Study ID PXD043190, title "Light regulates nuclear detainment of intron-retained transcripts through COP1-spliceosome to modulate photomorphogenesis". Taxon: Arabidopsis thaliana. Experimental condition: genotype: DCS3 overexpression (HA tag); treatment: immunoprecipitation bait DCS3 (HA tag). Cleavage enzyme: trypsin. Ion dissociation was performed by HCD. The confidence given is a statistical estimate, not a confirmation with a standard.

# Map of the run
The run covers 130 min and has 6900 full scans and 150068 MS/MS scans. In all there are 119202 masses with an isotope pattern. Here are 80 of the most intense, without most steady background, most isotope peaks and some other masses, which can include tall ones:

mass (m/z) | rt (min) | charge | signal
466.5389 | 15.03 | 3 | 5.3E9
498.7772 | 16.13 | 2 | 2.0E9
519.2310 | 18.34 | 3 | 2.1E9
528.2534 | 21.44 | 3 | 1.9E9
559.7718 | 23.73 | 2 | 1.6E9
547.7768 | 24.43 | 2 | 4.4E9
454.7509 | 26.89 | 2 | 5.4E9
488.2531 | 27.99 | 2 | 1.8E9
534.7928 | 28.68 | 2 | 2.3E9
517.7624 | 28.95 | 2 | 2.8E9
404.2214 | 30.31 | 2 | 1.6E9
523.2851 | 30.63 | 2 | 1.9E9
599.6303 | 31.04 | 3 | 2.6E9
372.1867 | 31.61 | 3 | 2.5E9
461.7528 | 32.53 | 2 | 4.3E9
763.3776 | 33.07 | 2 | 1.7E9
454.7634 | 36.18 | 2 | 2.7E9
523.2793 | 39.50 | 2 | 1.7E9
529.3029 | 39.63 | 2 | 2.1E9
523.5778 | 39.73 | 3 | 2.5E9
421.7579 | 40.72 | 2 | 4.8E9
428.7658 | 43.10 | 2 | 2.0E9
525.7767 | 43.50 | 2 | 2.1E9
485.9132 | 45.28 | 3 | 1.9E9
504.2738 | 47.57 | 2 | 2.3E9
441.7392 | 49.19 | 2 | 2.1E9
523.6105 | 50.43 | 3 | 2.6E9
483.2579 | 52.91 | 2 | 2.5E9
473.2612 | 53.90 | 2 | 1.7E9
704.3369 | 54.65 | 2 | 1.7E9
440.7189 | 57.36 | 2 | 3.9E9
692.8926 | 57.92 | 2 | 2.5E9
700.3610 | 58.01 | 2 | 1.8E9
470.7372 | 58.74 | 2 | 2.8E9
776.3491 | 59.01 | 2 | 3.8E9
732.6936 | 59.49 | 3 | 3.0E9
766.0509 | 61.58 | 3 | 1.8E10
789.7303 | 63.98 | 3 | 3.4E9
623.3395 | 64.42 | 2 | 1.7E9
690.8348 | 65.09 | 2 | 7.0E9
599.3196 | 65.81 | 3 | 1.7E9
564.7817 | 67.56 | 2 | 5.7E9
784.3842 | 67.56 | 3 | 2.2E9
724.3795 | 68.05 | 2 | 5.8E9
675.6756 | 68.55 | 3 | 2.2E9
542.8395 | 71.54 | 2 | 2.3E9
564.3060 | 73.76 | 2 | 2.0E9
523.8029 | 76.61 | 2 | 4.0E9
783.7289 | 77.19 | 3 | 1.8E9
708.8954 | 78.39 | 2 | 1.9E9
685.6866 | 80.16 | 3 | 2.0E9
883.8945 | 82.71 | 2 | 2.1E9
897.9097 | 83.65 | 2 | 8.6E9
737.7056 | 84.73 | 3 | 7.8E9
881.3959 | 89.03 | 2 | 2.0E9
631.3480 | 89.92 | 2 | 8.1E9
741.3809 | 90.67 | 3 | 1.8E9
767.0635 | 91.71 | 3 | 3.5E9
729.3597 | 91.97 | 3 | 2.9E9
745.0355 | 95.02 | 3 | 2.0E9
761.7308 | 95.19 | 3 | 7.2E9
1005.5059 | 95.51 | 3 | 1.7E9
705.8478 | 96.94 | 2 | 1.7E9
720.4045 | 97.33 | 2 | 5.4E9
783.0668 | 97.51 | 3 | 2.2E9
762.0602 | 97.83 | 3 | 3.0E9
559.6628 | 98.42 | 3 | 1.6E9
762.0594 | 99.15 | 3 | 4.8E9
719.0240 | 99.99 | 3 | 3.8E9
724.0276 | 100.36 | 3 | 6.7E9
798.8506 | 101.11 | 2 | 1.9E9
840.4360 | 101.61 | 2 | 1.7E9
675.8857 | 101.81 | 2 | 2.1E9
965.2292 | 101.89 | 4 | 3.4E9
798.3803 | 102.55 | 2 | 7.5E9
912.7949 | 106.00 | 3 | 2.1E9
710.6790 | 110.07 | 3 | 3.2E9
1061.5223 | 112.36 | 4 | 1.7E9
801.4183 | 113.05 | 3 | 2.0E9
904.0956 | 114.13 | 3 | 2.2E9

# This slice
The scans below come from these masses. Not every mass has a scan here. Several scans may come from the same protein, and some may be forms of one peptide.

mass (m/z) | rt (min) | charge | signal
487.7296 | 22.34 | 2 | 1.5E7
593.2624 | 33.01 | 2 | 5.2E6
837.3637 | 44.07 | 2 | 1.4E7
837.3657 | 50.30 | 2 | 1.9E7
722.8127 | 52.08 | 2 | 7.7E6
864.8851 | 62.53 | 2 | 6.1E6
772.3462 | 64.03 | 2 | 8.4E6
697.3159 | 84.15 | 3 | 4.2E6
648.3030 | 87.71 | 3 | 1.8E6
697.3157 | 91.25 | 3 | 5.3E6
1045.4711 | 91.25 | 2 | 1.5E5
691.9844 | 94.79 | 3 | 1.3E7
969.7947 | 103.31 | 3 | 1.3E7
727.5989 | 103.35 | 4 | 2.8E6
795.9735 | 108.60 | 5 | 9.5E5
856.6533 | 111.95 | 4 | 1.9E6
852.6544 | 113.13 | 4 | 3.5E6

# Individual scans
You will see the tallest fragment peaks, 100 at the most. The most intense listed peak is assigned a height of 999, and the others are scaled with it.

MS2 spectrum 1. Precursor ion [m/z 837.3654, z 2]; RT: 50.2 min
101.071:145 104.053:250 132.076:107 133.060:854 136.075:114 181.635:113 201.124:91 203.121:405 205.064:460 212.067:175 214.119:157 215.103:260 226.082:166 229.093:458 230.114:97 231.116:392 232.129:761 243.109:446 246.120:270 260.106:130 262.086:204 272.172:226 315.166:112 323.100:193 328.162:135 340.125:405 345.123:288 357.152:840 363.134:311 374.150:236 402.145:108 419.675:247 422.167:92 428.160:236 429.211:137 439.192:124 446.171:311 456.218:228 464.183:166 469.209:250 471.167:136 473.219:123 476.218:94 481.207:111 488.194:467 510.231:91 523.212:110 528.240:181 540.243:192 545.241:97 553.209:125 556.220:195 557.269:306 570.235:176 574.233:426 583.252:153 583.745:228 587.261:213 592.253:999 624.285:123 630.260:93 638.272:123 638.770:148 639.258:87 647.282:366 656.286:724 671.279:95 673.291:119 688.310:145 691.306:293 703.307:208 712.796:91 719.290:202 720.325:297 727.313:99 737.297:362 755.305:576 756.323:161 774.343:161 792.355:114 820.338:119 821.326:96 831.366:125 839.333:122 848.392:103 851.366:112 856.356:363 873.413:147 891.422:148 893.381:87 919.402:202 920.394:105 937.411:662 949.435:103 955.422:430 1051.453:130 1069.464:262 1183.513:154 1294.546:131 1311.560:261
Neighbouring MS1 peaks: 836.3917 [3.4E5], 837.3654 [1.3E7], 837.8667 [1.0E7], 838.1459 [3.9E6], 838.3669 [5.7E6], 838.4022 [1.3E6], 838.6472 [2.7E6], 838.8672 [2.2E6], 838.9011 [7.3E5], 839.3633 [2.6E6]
Rank 1: M[Oxidation]GGTTQYTVNNQMVN (firm)
Source protein: Ribulose bisphosphate carboxylase/oxygenase activase, chloroplastic (RCA, P10896)
Assigned peaks:
101.071  imm(Q)
104.053  imm(M)
133.060  y1
136.075  imm(Y)
205.064  b2
214.119  y2-H2O
215.103  y2-NH3
232.129  y2
262.086  b3
315.166  internal TVN
328.162  internal VNN
345.123  b4-H2O
357.152  internal NNQ
363.134  b4
374.150  internal NQM
429.211  internal TVNN
446.171  b5-H2O
456.218  internal VNNQ
464.183  b5
473.219  y4-H2O
488.194  internal NNQM
528.240  b6-CH4SO
574.233  b6-H2O
691.306  b7-CH4SO
727.313  a7
737.297  b7-H2O
755.305  b7
792.355  b8-CH4SO
839.333  b8-NH3
856.356  b8
891.422  b9-CH4SO
937.411  b9-H2O
955.422  b9
1051.453  b10-H2O
1069.464  b10
1183.513  b11
1294.546  b12-NH3
1311.560  b12

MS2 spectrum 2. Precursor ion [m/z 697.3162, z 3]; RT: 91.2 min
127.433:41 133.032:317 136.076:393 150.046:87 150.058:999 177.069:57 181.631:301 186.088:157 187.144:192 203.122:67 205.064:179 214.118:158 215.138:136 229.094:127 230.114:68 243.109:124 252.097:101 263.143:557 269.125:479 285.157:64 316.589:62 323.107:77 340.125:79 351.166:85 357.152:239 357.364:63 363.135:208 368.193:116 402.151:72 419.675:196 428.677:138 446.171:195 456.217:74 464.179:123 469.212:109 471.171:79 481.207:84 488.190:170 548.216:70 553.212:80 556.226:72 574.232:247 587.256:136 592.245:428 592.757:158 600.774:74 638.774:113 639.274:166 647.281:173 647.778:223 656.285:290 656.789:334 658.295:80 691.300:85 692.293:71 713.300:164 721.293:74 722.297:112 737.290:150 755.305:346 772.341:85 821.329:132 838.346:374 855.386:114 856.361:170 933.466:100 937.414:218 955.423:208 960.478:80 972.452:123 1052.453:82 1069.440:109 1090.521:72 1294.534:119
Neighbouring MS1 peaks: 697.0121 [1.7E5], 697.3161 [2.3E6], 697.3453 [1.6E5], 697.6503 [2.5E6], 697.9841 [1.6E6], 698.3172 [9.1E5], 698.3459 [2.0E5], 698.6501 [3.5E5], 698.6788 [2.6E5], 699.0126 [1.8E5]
Compared with scan 1, the neutral mass is about 416.21 Da heavier. Recurring here: that scan's b2, b4, b5, b7, b8 and b9.
Rank 1: M[Oxidation]GGTTQYTVNNQMVNATLM (firm)
Source protein: Ribulose bisphosphate carboxylase/oxygenase activase, chloroplastic (RCA, P10896)
Assigned peaks:
136.076  imm(Y)
150.058  y1
177.069  a2
186.088  internal NA
187.144  internal TL-CO
205.064  b2
214.118  internal VN
215.138  internal TL
229.094  internal NN
230.114  internal TQ
243.109  internal NQ
263.143  y2
285.157  internal VNA
357.152  internal NNQ
363.135  b4
446.171  b5-H2O
464.179  b5
574.232  b6-H2O
592.245  b6
691.300  parent-H2O(3+)
737.290  b7-H2O
755.305  b7
838.346  b8-H2O
856.361  b8
937.414  b9-H2O
955.423  b9
1052.453  b10-NH3
1294.534  b12-NH3

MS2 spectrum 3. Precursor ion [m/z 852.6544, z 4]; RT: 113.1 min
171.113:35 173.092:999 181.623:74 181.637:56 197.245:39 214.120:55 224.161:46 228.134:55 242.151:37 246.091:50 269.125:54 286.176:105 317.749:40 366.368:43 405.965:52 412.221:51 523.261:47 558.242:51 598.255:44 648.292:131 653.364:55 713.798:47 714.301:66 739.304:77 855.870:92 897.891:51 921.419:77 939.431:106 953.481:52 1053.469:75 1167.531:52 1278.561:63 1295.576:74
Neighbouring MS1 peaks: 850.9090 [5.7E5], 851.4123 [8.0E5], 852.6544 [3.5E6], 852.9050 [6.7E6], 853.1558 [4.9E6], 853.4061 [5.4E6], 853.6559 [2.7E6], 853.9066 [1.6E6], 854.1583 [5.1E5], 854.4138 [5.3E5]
Rank 1: MGGTTQYTVNNQMVNATLMNIADNPTNVQLPG (good)
Source protein: Ribulose bisphosphate carboxylase/oxygenase activase, chloroplastic (RCA, P10896)
Assigned peaks:
173.092  y2
214.120  internal VN
228.134  internal NI
242.151  internal QL
246.091  b3
286.176  y3
412.221  internal PTNV
558.242  b6-H2O
653.364  internal PTNVQL
739.304  b7
921.419  b9-H2O
939.431  b9
1053.469  b10
1167.531  b11
1278.561  b12-NH3
1295.576  b12

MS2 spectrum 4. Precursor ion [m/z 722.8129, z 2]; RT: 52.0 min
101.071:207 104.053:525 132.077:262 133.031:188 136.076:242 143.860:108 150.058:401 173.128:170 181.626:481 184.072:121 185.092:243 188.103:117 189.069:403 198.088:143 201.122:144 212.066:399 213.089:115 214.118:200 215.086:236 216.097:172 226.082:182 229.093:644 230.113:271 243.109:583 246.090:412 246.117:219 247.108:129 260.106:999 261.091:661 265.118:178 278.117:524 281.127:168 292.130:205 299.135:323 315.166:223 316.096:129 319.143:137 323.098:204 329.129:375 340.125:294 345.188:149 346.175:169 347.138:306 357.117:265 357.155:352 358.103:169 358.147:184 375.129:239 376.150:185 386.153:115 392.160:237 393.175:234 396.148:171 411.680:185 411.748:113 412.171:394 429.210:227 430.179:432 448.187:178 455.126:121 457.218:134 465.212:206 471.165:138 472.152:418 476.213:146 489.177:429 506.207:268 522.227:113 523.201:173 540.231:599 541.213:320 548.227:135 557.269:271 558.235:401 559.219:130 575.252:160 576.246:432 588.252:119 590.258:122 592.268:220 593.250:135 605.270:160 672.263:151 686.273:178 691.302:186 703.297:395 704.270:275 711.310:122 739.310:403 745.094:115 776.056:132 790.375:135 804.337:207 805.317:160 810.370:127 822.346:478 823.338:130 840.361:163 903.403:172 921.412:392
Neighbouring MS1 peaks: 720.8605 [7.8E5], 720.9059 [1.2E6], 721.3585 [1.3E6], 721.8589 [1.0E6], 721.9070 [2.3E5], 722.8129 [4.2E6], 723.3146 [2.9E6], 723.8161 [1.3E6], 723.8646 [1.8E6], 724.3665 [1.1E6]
Rank 1: MGGTTQYTVNNQM (firm)
Source protein: Ribulose bisphosphate carboxylase/oxygenase activase, chloroplastic (RCA, P10896)
Assigned peaks:
101.071  imm(Q)
104.053  imm(M)
136.076  imm(Y)
150.058  y1
189.069  b2
198.088  internal GGT-H2O
216.097  internal GGT
246.090  b3
260.106  y2-H2O
261.091  y2-NH3
278.117  y2
315.166  internal TVN
319.143  a4
329.129  b4-H2O
347.138  b4
357.155  internal NNQ
375.129  y3-NH3
392.160  y3
393.175  internal TQY
429.210  internal TVNN
430.179  b5-H2O
448.187  b5
489.177  y4-NH3
506.207  y4
558.235  b6-H2O
559.219  b6-NH3
576.246  b6
588.252  y5-NH3
605.270  y5
711.310  a7
739.310  b7
822.346  b8-H2O
823.338  b8-NH3
840.361  b8
921.412  b9-H2O

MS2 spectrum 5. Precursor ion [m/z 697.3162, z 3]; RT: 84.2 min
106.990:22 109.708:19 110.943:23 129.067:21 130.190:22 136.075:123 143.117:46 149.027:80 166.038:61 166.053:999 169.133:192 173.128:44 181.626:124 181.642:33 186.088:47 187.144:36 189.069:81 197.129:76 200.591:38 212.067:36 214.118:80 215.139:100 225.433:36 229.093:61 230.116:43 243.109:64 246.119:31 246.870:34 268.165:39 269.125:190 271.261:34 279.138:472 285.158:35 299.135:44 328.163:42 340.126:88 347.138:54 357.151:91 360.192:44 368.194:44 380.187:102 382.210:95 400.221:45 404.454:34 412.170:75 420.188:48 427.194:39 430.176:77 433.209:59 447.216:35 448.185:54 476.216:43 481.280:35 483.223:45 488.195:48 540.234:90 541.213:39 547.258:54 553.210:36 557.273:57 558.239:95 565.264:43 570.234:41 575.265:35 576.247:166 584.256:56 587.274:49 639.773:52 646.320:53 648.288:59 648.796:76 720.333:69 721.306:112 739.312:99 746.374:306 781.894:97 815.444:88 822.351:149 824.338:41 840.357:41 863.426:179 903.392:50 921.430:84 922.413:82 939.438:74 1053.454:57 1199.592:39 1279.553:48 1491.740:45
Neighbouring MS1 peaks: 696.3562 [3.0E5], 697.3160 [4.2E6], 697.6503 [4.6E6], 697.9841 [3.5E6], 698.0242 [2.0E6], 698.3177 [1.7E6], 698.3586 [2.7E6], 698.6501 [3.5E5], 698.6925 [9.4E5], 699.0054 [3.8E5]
Relative to scan 4, this peptide measures about 645.32 Da heavier. Recurring here: scan 4's b2, b4, b5, b6, b7 and b8.
Rank 1: MGGTTQYTVNNQMVNATLM[Oxidation] (firm)
Source protein: Ribulose bisphosphate carboxylase/oxygenase activase, chloroplastic (RCA, P10896)
Assigned peaks:
136.075  imm(Y)
166.053  y1
186.088  internal NA
189.069  b2
214.118  internal VN
215.139  y2-CH4SO
229.093  internal NN
230.116  internal TQ
243.109  internal NQ
279.138  y2
285.158  internal VNA
328.163  internal VNN
347.138  b4
357.151  internal NNQ
380.187  y3
400.221  internal NATL
430.176  b5-H2O
433.209  y4-H2O
448.185  b5
488.195  internal NNQM
547.258  y5-H2O
558.239  b6-H2O
565.264  y5
576.247  b6
646.320  y6-H2O
721.306  b7-H2O
739.312  b7
822.351  b8-H2O
840.357  b8
921.430  b9-H2O
922.413  b9-NH3
939.438  b9
1053.454  b10

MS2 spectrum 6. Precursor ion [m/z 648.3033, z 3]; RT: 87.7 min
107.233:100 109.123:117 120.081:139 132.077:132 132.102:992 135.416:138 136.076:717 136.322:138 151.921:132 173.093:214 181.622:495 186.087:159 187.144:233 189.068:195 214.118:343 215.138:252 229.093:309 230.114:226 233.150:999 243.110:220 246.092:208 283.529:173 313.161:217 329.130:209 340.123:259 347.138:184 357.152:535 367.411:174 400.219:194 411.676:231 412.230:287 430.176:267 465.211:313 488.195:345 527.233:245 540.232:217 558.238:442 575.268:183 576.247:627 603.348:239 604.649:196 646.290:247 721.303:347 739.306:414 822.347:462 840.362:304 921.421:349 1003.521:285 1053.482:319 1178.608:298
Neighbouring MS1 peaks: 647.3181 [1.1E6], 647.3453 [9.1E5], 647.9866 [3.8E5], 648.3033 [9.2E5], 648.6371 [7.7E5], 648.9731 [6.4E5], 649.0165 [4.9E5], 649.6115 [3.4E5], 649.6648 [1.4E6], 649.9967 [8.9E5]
Against scan 4, this peptide measures about 498.28 Da heavier. Recurring here: scan 4's b2, b3, b4, b6, b7 and b8.
Rank 1: MGGTTQYTVNNQMVNATL (firm)
Source protein: Ribulose bisphosphate carboxylase/oxygenase activase, chloroplastic (RCA, P10896)
Assigned peaks:
132.102  y1
136.076  imm(Y)
173.093  internal AT
186.087  internal NA
189.068  b2
214.118  internal VN
215.138  y2-H2O
229.093  internal NN
230.114  internal TQ
233.150  y2
243.110  internal NQ
246.092  b3
329.130  b4-H2O
347.138  b4
357.152  internal NNQ
400.219  y4-H2O
430.176  b5-H2O
488.195  internal NNQM
558.238  b6-H2O
576.247  b6
721.303  b7-H2O
739.306  b7
822.347  b8-H2O
840.362  b8
921.421  b9-H2O
1053.482  b10

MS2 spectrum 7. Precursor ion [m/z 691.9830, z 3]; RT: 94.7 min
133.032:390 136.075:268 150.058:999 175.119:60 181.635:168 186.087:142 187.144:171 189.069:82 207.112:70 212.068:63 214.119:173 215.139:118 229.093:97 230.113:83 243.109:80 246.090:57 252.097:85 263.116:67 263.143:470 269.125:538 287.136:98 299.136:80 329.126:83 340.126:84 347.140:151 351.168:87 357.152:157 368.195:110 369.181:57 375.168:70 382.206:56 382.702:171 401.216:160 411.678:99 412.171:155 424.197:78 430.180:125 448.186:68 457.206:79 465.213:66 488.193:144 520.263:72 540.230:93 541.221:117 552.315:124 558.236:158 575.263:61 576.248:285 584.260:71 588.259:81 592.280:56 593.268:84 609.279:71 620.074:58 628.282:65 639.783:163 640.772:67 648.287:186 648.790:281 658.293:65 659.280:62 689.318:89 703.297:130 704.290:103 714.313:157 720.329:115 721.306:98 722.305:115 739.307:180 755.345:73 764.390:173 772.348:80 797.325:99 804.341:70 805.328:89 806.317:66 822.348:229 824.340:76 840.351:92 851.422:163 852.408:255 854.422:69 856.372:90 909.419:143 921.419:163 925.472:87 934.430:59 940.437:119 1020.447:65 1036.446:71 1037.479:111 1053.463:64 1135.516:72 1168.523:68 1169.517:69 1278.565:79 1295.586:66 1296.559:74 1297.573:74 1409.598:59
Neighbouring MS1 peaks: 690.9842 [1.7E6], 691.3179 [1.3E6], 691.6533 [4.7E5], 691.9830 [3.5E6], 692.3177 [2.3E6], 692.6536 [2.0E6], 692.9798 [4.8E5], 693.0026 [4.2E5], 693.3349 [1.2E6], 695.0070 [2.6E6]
Compared with scan 2, this peptide measures about 16.00 Da lighter. Shared peaks include that scan's y1 and y2. Shifted by that mass: scan 2's b2 to 189.069, b4 to 347.140, b5 to 448.186, b6 to 576.248, b7 to 739.307.
Rank 1: MGGTTQYTVNNQMVNATLM (firm)
Source protein: Ribulose bisphosphate carboxylase/oxygenase activase, chloroplastic (RCA, P10896)
Assigned peaks:
136.075  imm(Y)
150.058  y1
189.069  b2
246.090  b3
263.143  y2
269.125  internal NAT-H2O
287.136  internal NAT
329.126  b4-H2O
347.140  b4
357.152  internal NNQ
430.180  b5-H2O
448.186  b5
488.193  internal NNQM
558.236  b6-H2O
576.248  b6
721.306  b7-H2O
739.307  b7
822.348  b8-H2O
840.351  b8
921.419  b9-H2O
1036.446  b10-NH3
1037.479  parent(2+)
1053.463  b10
1135.516  y10
1295.586  b12
1409.598  b13-NH3

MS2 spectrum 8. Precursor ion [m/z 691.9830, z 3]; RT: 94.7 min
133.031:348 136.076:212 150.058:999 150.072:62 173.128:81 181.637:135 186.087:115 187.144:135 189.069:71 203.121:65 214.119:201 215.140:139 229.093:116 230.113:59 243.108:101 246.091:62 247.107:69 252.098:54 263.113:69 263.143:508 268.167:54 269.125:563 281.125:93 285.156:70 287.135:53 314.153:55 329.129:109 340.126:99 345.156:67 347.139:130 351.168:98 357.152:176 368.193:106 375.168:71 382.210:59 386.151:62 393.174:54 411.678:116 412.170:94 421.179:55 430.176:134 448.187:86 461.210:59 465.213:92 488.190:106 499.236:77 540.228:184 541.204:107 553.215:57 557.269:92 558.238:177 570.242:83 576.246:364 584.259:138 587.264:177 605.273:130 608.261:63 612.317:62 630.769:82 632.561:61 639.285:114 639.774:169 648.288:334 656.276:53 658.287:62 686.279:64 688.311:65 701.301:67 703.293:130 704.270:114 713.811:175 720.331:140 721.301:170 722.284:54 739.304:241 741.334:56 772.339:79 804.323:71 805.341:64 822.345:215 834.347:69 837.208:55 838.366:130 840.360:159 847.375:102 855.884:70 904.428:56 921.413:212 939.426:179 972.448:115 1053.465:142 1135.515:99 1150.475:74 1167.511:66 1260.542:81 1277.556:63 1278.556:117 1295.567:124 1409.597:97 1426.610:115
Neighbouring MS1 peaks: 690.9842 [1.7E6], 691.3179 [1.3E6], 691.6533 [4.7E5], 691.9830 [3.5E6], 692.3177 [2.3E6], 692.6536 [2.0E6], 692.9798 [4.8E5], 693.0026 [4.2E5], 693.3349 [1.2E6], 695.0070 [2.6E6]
The same precursor as scan 7 and at about the same time. Recurring here: that scan's b6, b7, b8, b10, b12, y1, y2 and y10.
Rank 1: MGGTTQYTVNNQMVNATLM (firm)
Source protein: Ribulose bisphosphate carboxylase/oxygenase activase, chloroplastic (RCA, P10896)
Assigned peaks:
136.076  imm(Y)
150.058  y1
189.069  b2
246.091  b3
263.143  y2
269.125  internal NAT-H2O
285.156  internal VNA
287.135  internal NAT
329.129  b4-H2O
347.139  b4
357.152  internal NNQ
375.168  internal TQY-H2O
393.174  internal TQY
430.176  b5-H2O
448.187  b5
488.190  internal NNQM
558.238  b6-H2O
576.246  b6
721.301  b7-H2O
722.284  b7-NH3
739.304  b7
822.345  b8-H2O
840.360  b8
921.413  b9-H2O
939.426  b9
1053.465  b10
1135.515  y10
1150.475  b11-NH3
1167.511  b11
1277.556  b12-H2O
1295.567  b12
1426.610  b13

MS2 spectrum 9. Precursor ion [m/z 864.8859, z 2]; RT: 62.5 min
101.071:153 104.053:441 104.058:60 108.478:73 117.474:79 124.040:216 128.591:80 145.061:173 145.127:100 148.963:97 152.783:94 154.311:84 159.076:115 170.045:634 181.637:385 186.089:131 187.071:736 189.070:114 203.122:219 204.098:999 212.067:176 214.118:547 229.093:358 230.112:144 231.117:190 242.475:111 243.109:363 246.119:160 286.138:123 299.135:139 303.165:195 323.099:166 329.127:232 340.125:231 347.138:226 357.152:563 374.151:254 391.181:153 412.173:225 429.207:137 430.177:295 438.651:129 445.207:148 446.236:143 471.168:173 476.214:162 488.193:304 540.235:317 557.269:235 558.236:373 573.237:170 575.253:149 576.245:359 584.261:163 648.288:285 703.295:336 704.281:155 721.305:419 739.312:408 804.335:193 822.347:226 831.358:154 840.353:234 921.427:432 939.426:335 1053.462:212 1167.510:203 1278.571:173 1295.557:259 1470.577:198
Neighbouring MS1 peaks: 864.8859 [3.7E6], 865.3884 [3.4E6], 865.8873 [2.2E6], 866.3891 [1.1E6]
Compared with scan 6, the neutral mass is about 214.13 Da lighter. Shared peaks include scan 6's b2, b4, b6, b7, b8 and b10.
Rank 1: MGGTTQYTVNNQMVNA (firm)
Source protein: Ribulose bisphosphate carboxylase/oxygenase activase, chloroplastic (RCA, P10896)
Assigned peaks:
101.071  imm(Q)
104.053  imm(M)
159.076  internal GT
186.089  y2-H2O
187.071  y2-NH3
189.070  b2
203.122  internal MV-CO
204.098  y2
214.118  internal VN
229.093  internal NN
230.112  internal TQ
231.117  internal MV
243.109  internal NQ
286.138  y3-NH3
303.165  y3
329.127  b4-H2O
347.138  b4
357.152  internal NNQ
374.151  internal NQM
429.207  internal TVNN
430.177  b5-H2O
488.193  internal NNQM
558.236  b6-H2O
576.245  b6
721.305  b7-H2O
739.312  b7
822.347  b8-H2O
840.353  b8
921.427  b9-H2O
939.426  b9
1053.462  b10
1167.510  b11
1295.557  b12

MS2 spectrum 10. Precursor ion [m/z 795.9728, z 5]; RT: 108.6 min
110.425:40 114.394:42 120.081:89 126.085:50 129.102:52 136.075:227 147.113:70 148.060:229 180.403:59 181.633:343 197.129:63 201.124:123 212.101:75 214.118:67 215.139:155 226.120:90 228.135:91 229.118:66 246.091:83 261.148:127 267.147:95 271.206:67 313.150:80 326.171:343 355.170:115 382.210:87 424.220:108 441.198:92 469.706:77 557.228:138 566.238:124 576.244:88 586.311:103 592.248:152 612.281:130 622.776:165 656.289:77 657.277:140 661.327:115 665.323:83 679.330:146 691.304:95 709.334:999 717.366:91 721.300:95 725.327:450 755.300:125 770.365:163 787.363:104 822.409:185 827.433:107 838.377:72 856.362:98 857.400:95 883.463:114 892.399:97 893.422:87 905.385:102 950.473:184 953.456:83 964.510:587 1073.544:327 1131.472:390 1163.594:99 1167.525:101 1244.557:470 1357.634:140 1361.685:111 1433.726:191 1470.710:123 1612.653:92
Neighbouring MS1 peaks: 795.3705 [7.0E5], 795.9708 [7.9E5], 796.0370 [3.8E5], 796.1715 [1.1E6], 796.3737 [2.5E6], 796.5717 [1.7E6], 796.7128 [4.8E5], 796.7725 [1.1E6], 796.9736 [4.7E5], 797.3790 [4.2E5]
Rank 1: M[Oxidation]GGTTQYTVNNQM[Oxidation]VNATLMNIADNPTNVQLPGMYNK (speculative); or M[Oxidation]GGTTQYTVNNQMVNATLM[Oxidation]NIADNPTNVQLPGMYNK (speculative); or MGGTTQYTVNNQM[Oxidation]VNATLM[Oxidation]NIADNPTNVQLPGMYNK (speculative)
Too few site-determining ions to place the modification firmly.
Source protein: Ribulose bisphosphate carboxylase/oxygenase activase, chloroplastic (RCA, P10896)
Assigned peaks, assuming the first:
129.102  y1-H2O
136.075  imm(Y)
147.113  y1
313.150  internal NPT
355.170  y6(2+)
424.220  y3
592.248  b6
612.281  y5
691.304  b7-CH4SO
709.334  y6
755.300  b7
787.363  y14-NH3(2+)
822.409  y7
856.362  b8
950.473  y8
1163.594  y10
1361.685  y12

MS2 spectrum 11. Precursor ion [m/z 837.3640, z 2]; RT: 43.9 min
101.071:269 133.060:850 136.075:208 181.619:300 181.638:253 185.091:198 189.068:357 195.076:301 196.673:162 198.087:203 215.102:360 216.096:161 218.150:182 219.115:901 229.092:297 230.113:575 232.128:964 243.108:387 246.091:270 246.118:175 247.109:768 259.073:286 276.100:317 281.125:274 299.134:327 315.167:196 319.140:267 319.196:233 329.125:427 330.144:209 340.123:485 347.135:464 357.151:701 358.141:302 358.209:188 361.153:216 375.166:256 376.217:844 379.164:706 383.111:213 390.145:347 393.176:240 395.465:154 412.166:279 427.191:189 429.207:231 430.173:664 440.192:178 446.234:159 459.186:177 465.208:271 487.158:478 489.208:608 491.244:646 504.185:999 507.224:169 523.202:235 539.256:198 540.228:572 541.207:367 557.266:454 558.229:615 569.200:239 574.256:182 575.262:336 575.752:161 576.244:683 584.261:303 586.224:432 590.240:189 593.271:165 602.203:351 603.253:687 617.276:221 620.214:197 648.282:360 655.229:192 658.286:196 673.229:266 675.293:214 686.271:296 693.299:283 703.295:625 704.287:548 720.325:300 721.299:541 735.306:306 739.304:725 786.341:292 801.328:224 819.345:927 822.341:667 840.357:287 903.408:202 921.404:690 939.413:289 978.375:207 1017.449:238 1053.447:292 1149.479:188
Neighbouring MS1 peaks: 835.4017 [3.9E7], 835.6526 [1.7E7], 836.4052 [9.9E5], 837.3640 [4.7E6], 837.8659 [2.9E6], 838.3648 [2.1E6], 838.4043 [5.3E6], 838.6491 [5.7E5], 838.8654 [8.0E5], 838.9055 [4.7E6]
Compared with scan 5, the neutral mass is about 416.21 Da lighter. Shared peaks include scan 5's b2, b4, b6, b7, b8 and b10.
Rank 1: MGGTTQYTVNNQM[Oxidation]VN (firm)
Source protein: Ribulose bisphosphate carboxylase/oxygenase activase, chloroplastic (RCA, P10896)
Assigned peaks:
101.071  imm(Q)
133.060  y1
136.075  imm(Y)
189.068  b2
198.087  internal GGT-H2O
215.102  y2-NH3
216.096  internal GGT
232.128  y2
246.091  b3
315.167  y3-CH4SO
319.140  a4
329.125  b4-H2O
347.135  b4
357.151  internal NNQ
361.153  y3-H2O
375.166  internal QM[Oxidation]V
379.164  y3
390.145  internal NQM[Oxidation]
393.176  internal TQY
429.207  internal TVNN
430.173  b5-H2O
489.208  y4-H2O
504.185  internal NNQM[Oxidation]
507.224  y4
557.266  y5-CH4SO
558.229  b6-H2O
576.244  b6
721.299  b7-H2O
735.306  y6
739.304  b7
822.341  b8-H2O
840.357  b8
921.404  b9-H2O
939.413  b9
1053.447  b10
1149.479  b11-H2O

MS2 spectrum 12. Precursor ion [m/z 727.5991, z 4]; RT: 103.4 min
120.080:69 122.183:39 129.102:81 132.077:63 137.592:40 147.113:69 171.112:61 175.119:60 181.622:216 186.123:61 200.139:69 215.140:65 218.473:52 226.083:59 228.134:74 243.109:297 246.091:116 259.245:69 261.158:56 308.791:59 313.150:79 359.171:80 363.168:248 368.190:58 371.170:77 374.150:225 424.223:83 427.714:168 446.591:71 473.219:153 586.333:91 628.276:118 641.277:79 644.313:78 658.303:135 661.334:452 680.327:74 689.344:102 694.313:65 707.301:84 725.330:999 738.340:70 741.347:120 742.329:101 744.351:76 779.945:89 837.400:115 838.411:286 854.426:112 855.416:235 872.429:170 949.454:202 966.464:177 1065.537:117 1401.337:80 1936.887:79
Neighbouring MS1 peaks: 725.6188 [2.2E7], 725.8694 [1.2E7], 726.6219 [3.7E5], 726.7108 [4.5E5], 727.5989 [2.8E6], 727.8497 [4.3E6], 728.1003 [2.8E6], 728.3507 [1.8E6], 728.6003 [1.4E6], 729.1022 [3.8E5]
Rank 1: NQMVNATLMNIADNPTNVQLPGM[Oxidation]YNK (firm)
Source protein: Ribulose bisphosphate carboxylase/oxygenase activase, chloroplastic (RCA, P10896)
Assigned peaks:
129.102  y1-H2O
147.113  y1
200.139  internal NI-CO
215.140  internal TL
226.083  b2-NH3
228.134  internal NI
243.109  b2
246.091  internal MN
261.158  y2
313.150  internal NPT
363.168  y6(2+)
374.150  b3
424.223  y3
473.219  b4
628.276  y5
641.277  b6-NH3
658.303  b6
661.334  y6-CH4SO
689.344  y12(2+)
725.330  y6
741.347  b7-H2O
742.329  b7-NH3
838.411  y7
854.426  b8-H2O
855.416  b8-NH3
872.429  b8
949.454  y8-NH3
966.464  y8
1065.537  y9

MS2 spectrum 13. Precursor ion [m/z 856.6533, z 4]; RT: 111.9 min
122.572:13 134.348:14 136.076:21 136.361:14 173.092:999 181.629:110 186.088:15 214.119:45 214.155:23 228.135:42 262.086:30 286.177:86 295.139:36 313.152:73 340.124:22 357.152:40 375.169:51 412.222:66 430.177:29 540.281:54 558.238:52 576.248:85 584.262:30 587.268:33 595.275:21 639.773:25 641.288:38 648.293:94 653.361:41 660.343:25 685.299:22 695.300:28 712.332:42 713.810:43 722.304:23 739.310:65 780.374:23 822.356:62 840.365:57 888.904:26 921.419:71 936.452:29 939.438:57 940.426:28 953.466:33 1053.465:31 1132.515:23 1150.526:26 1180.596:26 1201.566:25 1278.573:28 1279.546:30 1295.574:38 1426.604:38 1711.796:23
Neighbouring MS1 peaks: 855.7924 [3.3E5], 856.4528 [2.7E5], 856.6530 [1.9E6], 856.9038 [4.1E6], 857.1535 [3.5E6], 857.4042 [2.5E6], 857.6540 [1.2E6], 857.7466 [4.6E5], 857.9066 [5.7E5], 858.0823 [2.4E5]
Compared with scan 3, the neutral mass is about 16.00 Da heavier. Recurring here: scan 3's b7, b9, b10, b12, y2 and y3.
Rank 1: MGGTTQYTVNNQMVNATLM[Oxidation]NIADNPTNVQLPG (good)
Source protein: Ribulose bisphosphate carboxylase/oxygenase activase, chloroplastic (RCA, P10896)
Assigned peaks:
136.076  imm(Y)
173.092  y2
186.088  internal NA
214.119  internal VN
228.135  internal NI
262.086  internal M[Oxidation]N
286.177  y3
295.139  internal NPT-H2O
313.152  internal NPT
357.152  internal NNQ
375.169  internal LM[Oxidation]N
412.222  internal PTNV
430.177  b5-H2O
540.281  internal PTNVQ
558.238  b6-H2O
576.248  b6
653.361  internal PTNVQL
739.310  b7
822.356  b8-H2O
840.365  b8
921.419  b9-H2O
939.438  b9
1053.465  b10
1295.574  b12
1426.604  b13

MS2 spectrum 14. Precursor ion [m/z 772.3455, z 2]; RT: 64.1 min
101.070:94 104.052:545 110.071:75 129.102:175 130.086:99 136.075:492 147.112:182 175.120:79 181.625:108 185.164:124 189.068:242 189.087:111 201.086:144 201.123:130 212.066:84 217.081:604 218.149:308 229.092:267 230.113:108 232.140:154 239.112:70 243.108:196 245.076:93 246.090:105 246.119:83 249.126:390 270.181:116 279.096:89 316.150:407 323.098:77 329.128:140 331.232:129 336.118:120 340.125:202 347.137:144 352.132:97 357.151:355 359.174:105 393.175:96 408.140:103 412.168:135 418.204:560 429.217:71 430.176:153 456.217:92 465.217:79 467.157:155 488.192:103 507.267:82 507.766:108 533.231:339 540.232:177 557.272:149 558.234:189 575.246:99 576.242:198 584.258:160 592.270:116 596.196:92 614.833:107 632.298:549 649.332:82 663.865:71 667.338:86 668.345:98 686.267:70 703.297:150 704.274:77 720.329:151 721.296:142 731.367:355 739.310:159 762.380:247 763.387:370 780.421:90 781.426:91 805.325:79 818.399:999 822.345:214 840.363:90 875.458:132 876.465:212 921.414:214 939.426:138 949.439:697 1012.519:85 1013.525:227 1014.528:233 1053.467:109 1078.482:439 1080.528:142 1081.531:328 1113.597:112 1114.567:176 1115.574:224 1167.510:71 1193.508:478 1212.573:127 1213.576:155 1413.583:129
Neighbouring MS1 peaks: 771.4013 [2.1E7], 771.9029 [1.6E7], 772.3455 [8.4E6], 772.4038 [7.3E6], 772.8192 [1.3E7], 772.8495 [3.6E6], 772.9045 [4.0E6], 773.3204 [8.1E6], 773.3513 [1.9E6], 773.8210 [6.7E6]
Relative to scan 4, this peptide measures about 99.07 Da heavier. Recurring here: scan 4's b2, b3, b4, b6, b7 and b8. Shifted by that mass: scan 4's y1 to 249.126 (y2 here).
Rank 1: MGGTTQYTVNNQMV (firm)
Source protein: Ribulose bisphosphate carboxylase/oxygenase activase, chloroplastic (RCA, P10896)
Assigned peaks:
101.070  imm(Q)
104.052  imm(M)
136.075  imm(Y)
189.068  b2
246.090  b3
249.126  y2
329.128  b4-H2O
347.137  b4
357.151  internal NNQ
359.174  y3-H2O
393.175  internal TQY
430.176  b5-H2O
456.217  internal VNNQ
488.192  internal NNQM
558.234  b6-H2O
576.242  b6
721.296  b7-H2O
739.310  b7
822.345  b8-H2O
840.363  b8
921.414  b9-H2O
939.426  b9
1053.467  b10
1078.482  y9-H2O
1167.510  b11

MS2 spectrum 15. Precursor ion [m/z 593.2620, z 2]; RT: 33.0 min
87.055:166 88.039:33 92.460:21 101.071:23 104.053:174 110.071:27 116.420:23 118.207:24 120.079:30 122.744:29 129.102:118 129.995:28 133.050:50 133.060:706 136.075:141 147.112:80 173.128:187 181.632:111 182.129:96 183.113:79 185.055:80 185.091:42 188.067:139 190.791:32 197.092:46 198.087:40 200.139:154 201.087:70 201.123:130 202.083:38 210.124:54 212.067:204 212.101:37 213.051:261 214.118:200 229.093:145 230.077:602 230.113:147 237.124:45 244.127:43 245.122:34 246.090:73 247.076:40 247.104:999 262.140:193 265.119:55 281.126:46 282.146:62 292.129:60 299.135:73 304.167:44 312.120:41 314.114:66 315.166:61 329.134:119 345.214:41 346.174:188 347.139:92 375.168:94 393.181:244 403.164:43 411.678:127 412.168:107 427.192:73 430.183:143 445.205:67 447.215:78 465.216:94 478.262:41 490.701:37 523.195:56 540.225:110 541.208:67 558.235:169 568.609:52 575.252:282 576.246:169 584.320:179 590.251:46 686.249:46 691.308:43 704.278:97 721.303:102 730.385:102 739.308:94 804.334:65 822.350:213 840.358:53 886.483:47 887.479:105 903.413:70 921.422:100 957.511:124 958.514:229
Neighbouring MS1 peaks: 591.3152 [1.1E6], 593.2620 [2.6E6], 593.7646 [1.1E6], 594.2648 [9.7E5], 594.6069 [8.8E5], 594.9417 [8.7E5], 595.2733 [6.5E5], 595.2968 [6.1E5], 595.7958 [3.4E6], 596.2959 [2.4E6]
Relative to scan 4, this peptide measures about 259.10 Da lighter. Shared peaks include that scan's b3, b4, b6, b7 and b8. Moved by the same mass: that scan's y3 to 133.060 (y1 here), y4 to 247.104 (y2 here), y5 to 346.174 (y3 here).
Rank 1: MGGTTQYTVNN (firm)
Source protein: Ribulose bisphosphate carboxylase/oxygenase activase, chloroplastic (RCA, P10896)
Assigned peaks:
87.055  imm(N)
101.071  imm(Q)
104.053  imm(M)
133.060  y1
136.075  imm(Y)
229.093  y2-H2O
230.077  y2-NH3
246.090  b3
247.104  y2
315.166  internal TVN
346.174  y3
347.139  b4
447.215  y4
558.235  b6-H2O
576.246  b6
721.303  b7-H2O
739.308  b7
822.350  b8-H2O
840.358  b8
921.422  b9-H2O

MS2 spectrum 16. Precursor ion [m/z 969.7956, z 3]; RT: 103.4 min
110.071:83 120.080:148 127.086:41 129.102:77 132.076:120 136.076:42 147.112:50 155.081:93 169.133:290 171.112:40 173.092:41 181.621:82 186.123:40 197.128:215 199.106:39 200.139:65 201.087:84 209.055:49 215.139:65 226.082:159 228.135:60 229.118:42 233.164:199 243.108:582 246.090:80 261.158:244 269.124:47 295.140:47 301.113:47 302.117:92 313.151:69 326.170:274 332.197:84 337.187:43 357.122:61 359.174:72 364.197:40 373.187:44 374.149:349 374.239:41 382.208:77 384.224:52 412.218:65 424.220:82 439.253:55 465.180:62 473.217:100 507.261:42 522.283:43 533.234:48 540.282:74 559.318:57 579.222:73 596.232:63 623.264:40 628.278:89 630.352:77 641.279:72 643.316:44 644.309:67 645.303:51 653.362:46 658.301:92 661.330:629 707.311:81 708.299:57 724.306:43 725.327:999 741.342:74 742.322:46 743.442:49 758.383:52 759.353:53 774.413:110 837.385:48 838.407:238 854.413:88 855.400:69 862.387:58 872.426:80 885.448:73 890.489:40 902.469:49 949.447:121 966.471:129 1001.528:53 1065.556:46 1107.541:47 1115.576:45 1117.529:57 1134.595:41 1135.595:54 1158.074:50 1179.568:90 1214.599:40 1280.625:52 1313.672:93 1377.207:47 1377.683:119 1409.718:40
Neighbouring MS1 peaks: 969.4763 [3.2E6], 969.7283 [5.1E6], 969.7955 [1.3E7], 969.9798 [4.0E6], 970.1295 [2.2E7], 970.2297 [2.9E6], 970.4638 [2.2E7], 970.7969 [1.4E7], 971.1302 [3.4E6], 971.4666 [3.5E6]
Same neutral mass as scan 12, at another charge and at about the same time. Shared peaks include that scan's y1, y2, y3, y5, y6, y7, y8 and y9.
Rank 1: NQMVNATLMNIADNPTNVQLPGM[Oxidation]YNK (firm)
Source protein: Ribulose bisphosphate carboxylase/oxygenase activase, chloroplastic (RCA, P10896)
Assigned peaks:
127.086  internal PG-CO
129.102  y1-H2O
136.076  imm(Y)
147.112  y1
155.081  internal PG
171.112  internal PT-CO
173.092  internal AT
197.128  internal TL-H2O
199.106  internal PT
200.139  internal NI-CO
215.139  internal TL
226.082  b2-NH3
228.135  internal NI
243.108  b2
246.090  internal MN
261.158  y2
295.140  internal NPT-H2O
301.113  internal ADN
302.117  internal PGM[Oxidation]
313.151  internal NPT
357.122  b3-NH3
359.174  internal QMV
374.149  b3
412.218  internal PTNV
424.220  y3
465.180  internal PGM[Oxidation]Y
473.217  b4
579.222  internal PGM[Oxidation]YN
628.278  y5
641.279  b6-NH3
653.362  internal PTNVQL
658.301  b6
661.330  y6-CH4SO
708.299  y6-NH3
725.327  y6
741.342  b7-H2O
742.322  b7-NH3
759.353  b7
774.413  y7-CH4SO
838.407  y7
854.413  b8-H2O
855.400  b8-NH3
872.426  b8
902.469  y8-CH4SO
949.447  y8-NH3
966.471  y8
1065.556  y9
1117.529  b10
1179.568  y10
1280.625  y11
1377.683  y12

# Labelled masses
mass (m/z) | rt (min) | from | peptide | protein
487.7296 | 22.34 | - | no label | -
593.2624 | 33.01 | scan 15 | MGGTTQYTVNN | RCA
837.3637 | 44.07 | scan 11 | MGGTTQYTVNNQM[Oxidation]VN | RCA
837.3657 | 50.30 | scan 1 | M[Oxidation]GGTTQYTVNNQMVN | RCA
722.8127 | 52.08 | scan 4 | MGGTTQYTVNNQM | RCA
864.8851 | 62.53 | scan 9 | MGGTTQYTVNNQMVNA | RCA
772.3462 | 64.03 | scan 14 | MGGTTQYTVNNQMV | RCA
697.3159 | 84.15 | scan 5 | MGGTTQYTVNNQMVNATLM[Oxidation] | RCA
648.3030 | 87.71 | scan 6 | MGGTTQYTVNNQMVNATL | RCA
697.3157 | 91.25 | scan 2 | M[Oxidation]GGTTQYTVNNQMVNATLM | RCA
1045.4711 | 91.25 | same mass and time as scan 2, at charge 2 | M[Oxidation]GGTTQYTVNNQMVNATLM | RCA
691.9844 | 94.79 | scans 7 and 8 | MGGTTQYTVNNQMVNATLM | RCA
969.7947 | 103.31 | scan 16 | NQMVNATLMNIADNPTNVQLPGM[Oxidation]YNK | RCA
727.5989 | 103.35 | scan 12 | NQMVNATLMNIADNPTNVQLPGM[Oxidation]YNK | RCA
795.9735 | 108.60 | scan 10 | M[Oxidation]GGTTQYTVNNQM[Oxidation]VNATLMNIADNPTNVQLPGMYNK (site uncertain) | RCA
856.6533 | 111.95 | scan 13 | MGGTTQYTVNNQMVNATLM[Oxidation]NIADNPTNVQLPG | RCA
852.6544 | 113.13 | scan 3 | MGGTTQYTVNNQMVNATLMNIADNPTNVQLPG | RCA

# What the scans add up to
- Scans 1, 2, 3, 4, 5, 6, 7, 8, 9, 10, 11, 12, 13, 14, 15 and 16: 10 peptides of Ribulose bisphosphate carboxylase/oxygenase activase, chloroplastic (RCA, P10896). These scans cover residues 237-272 of its 474 residues.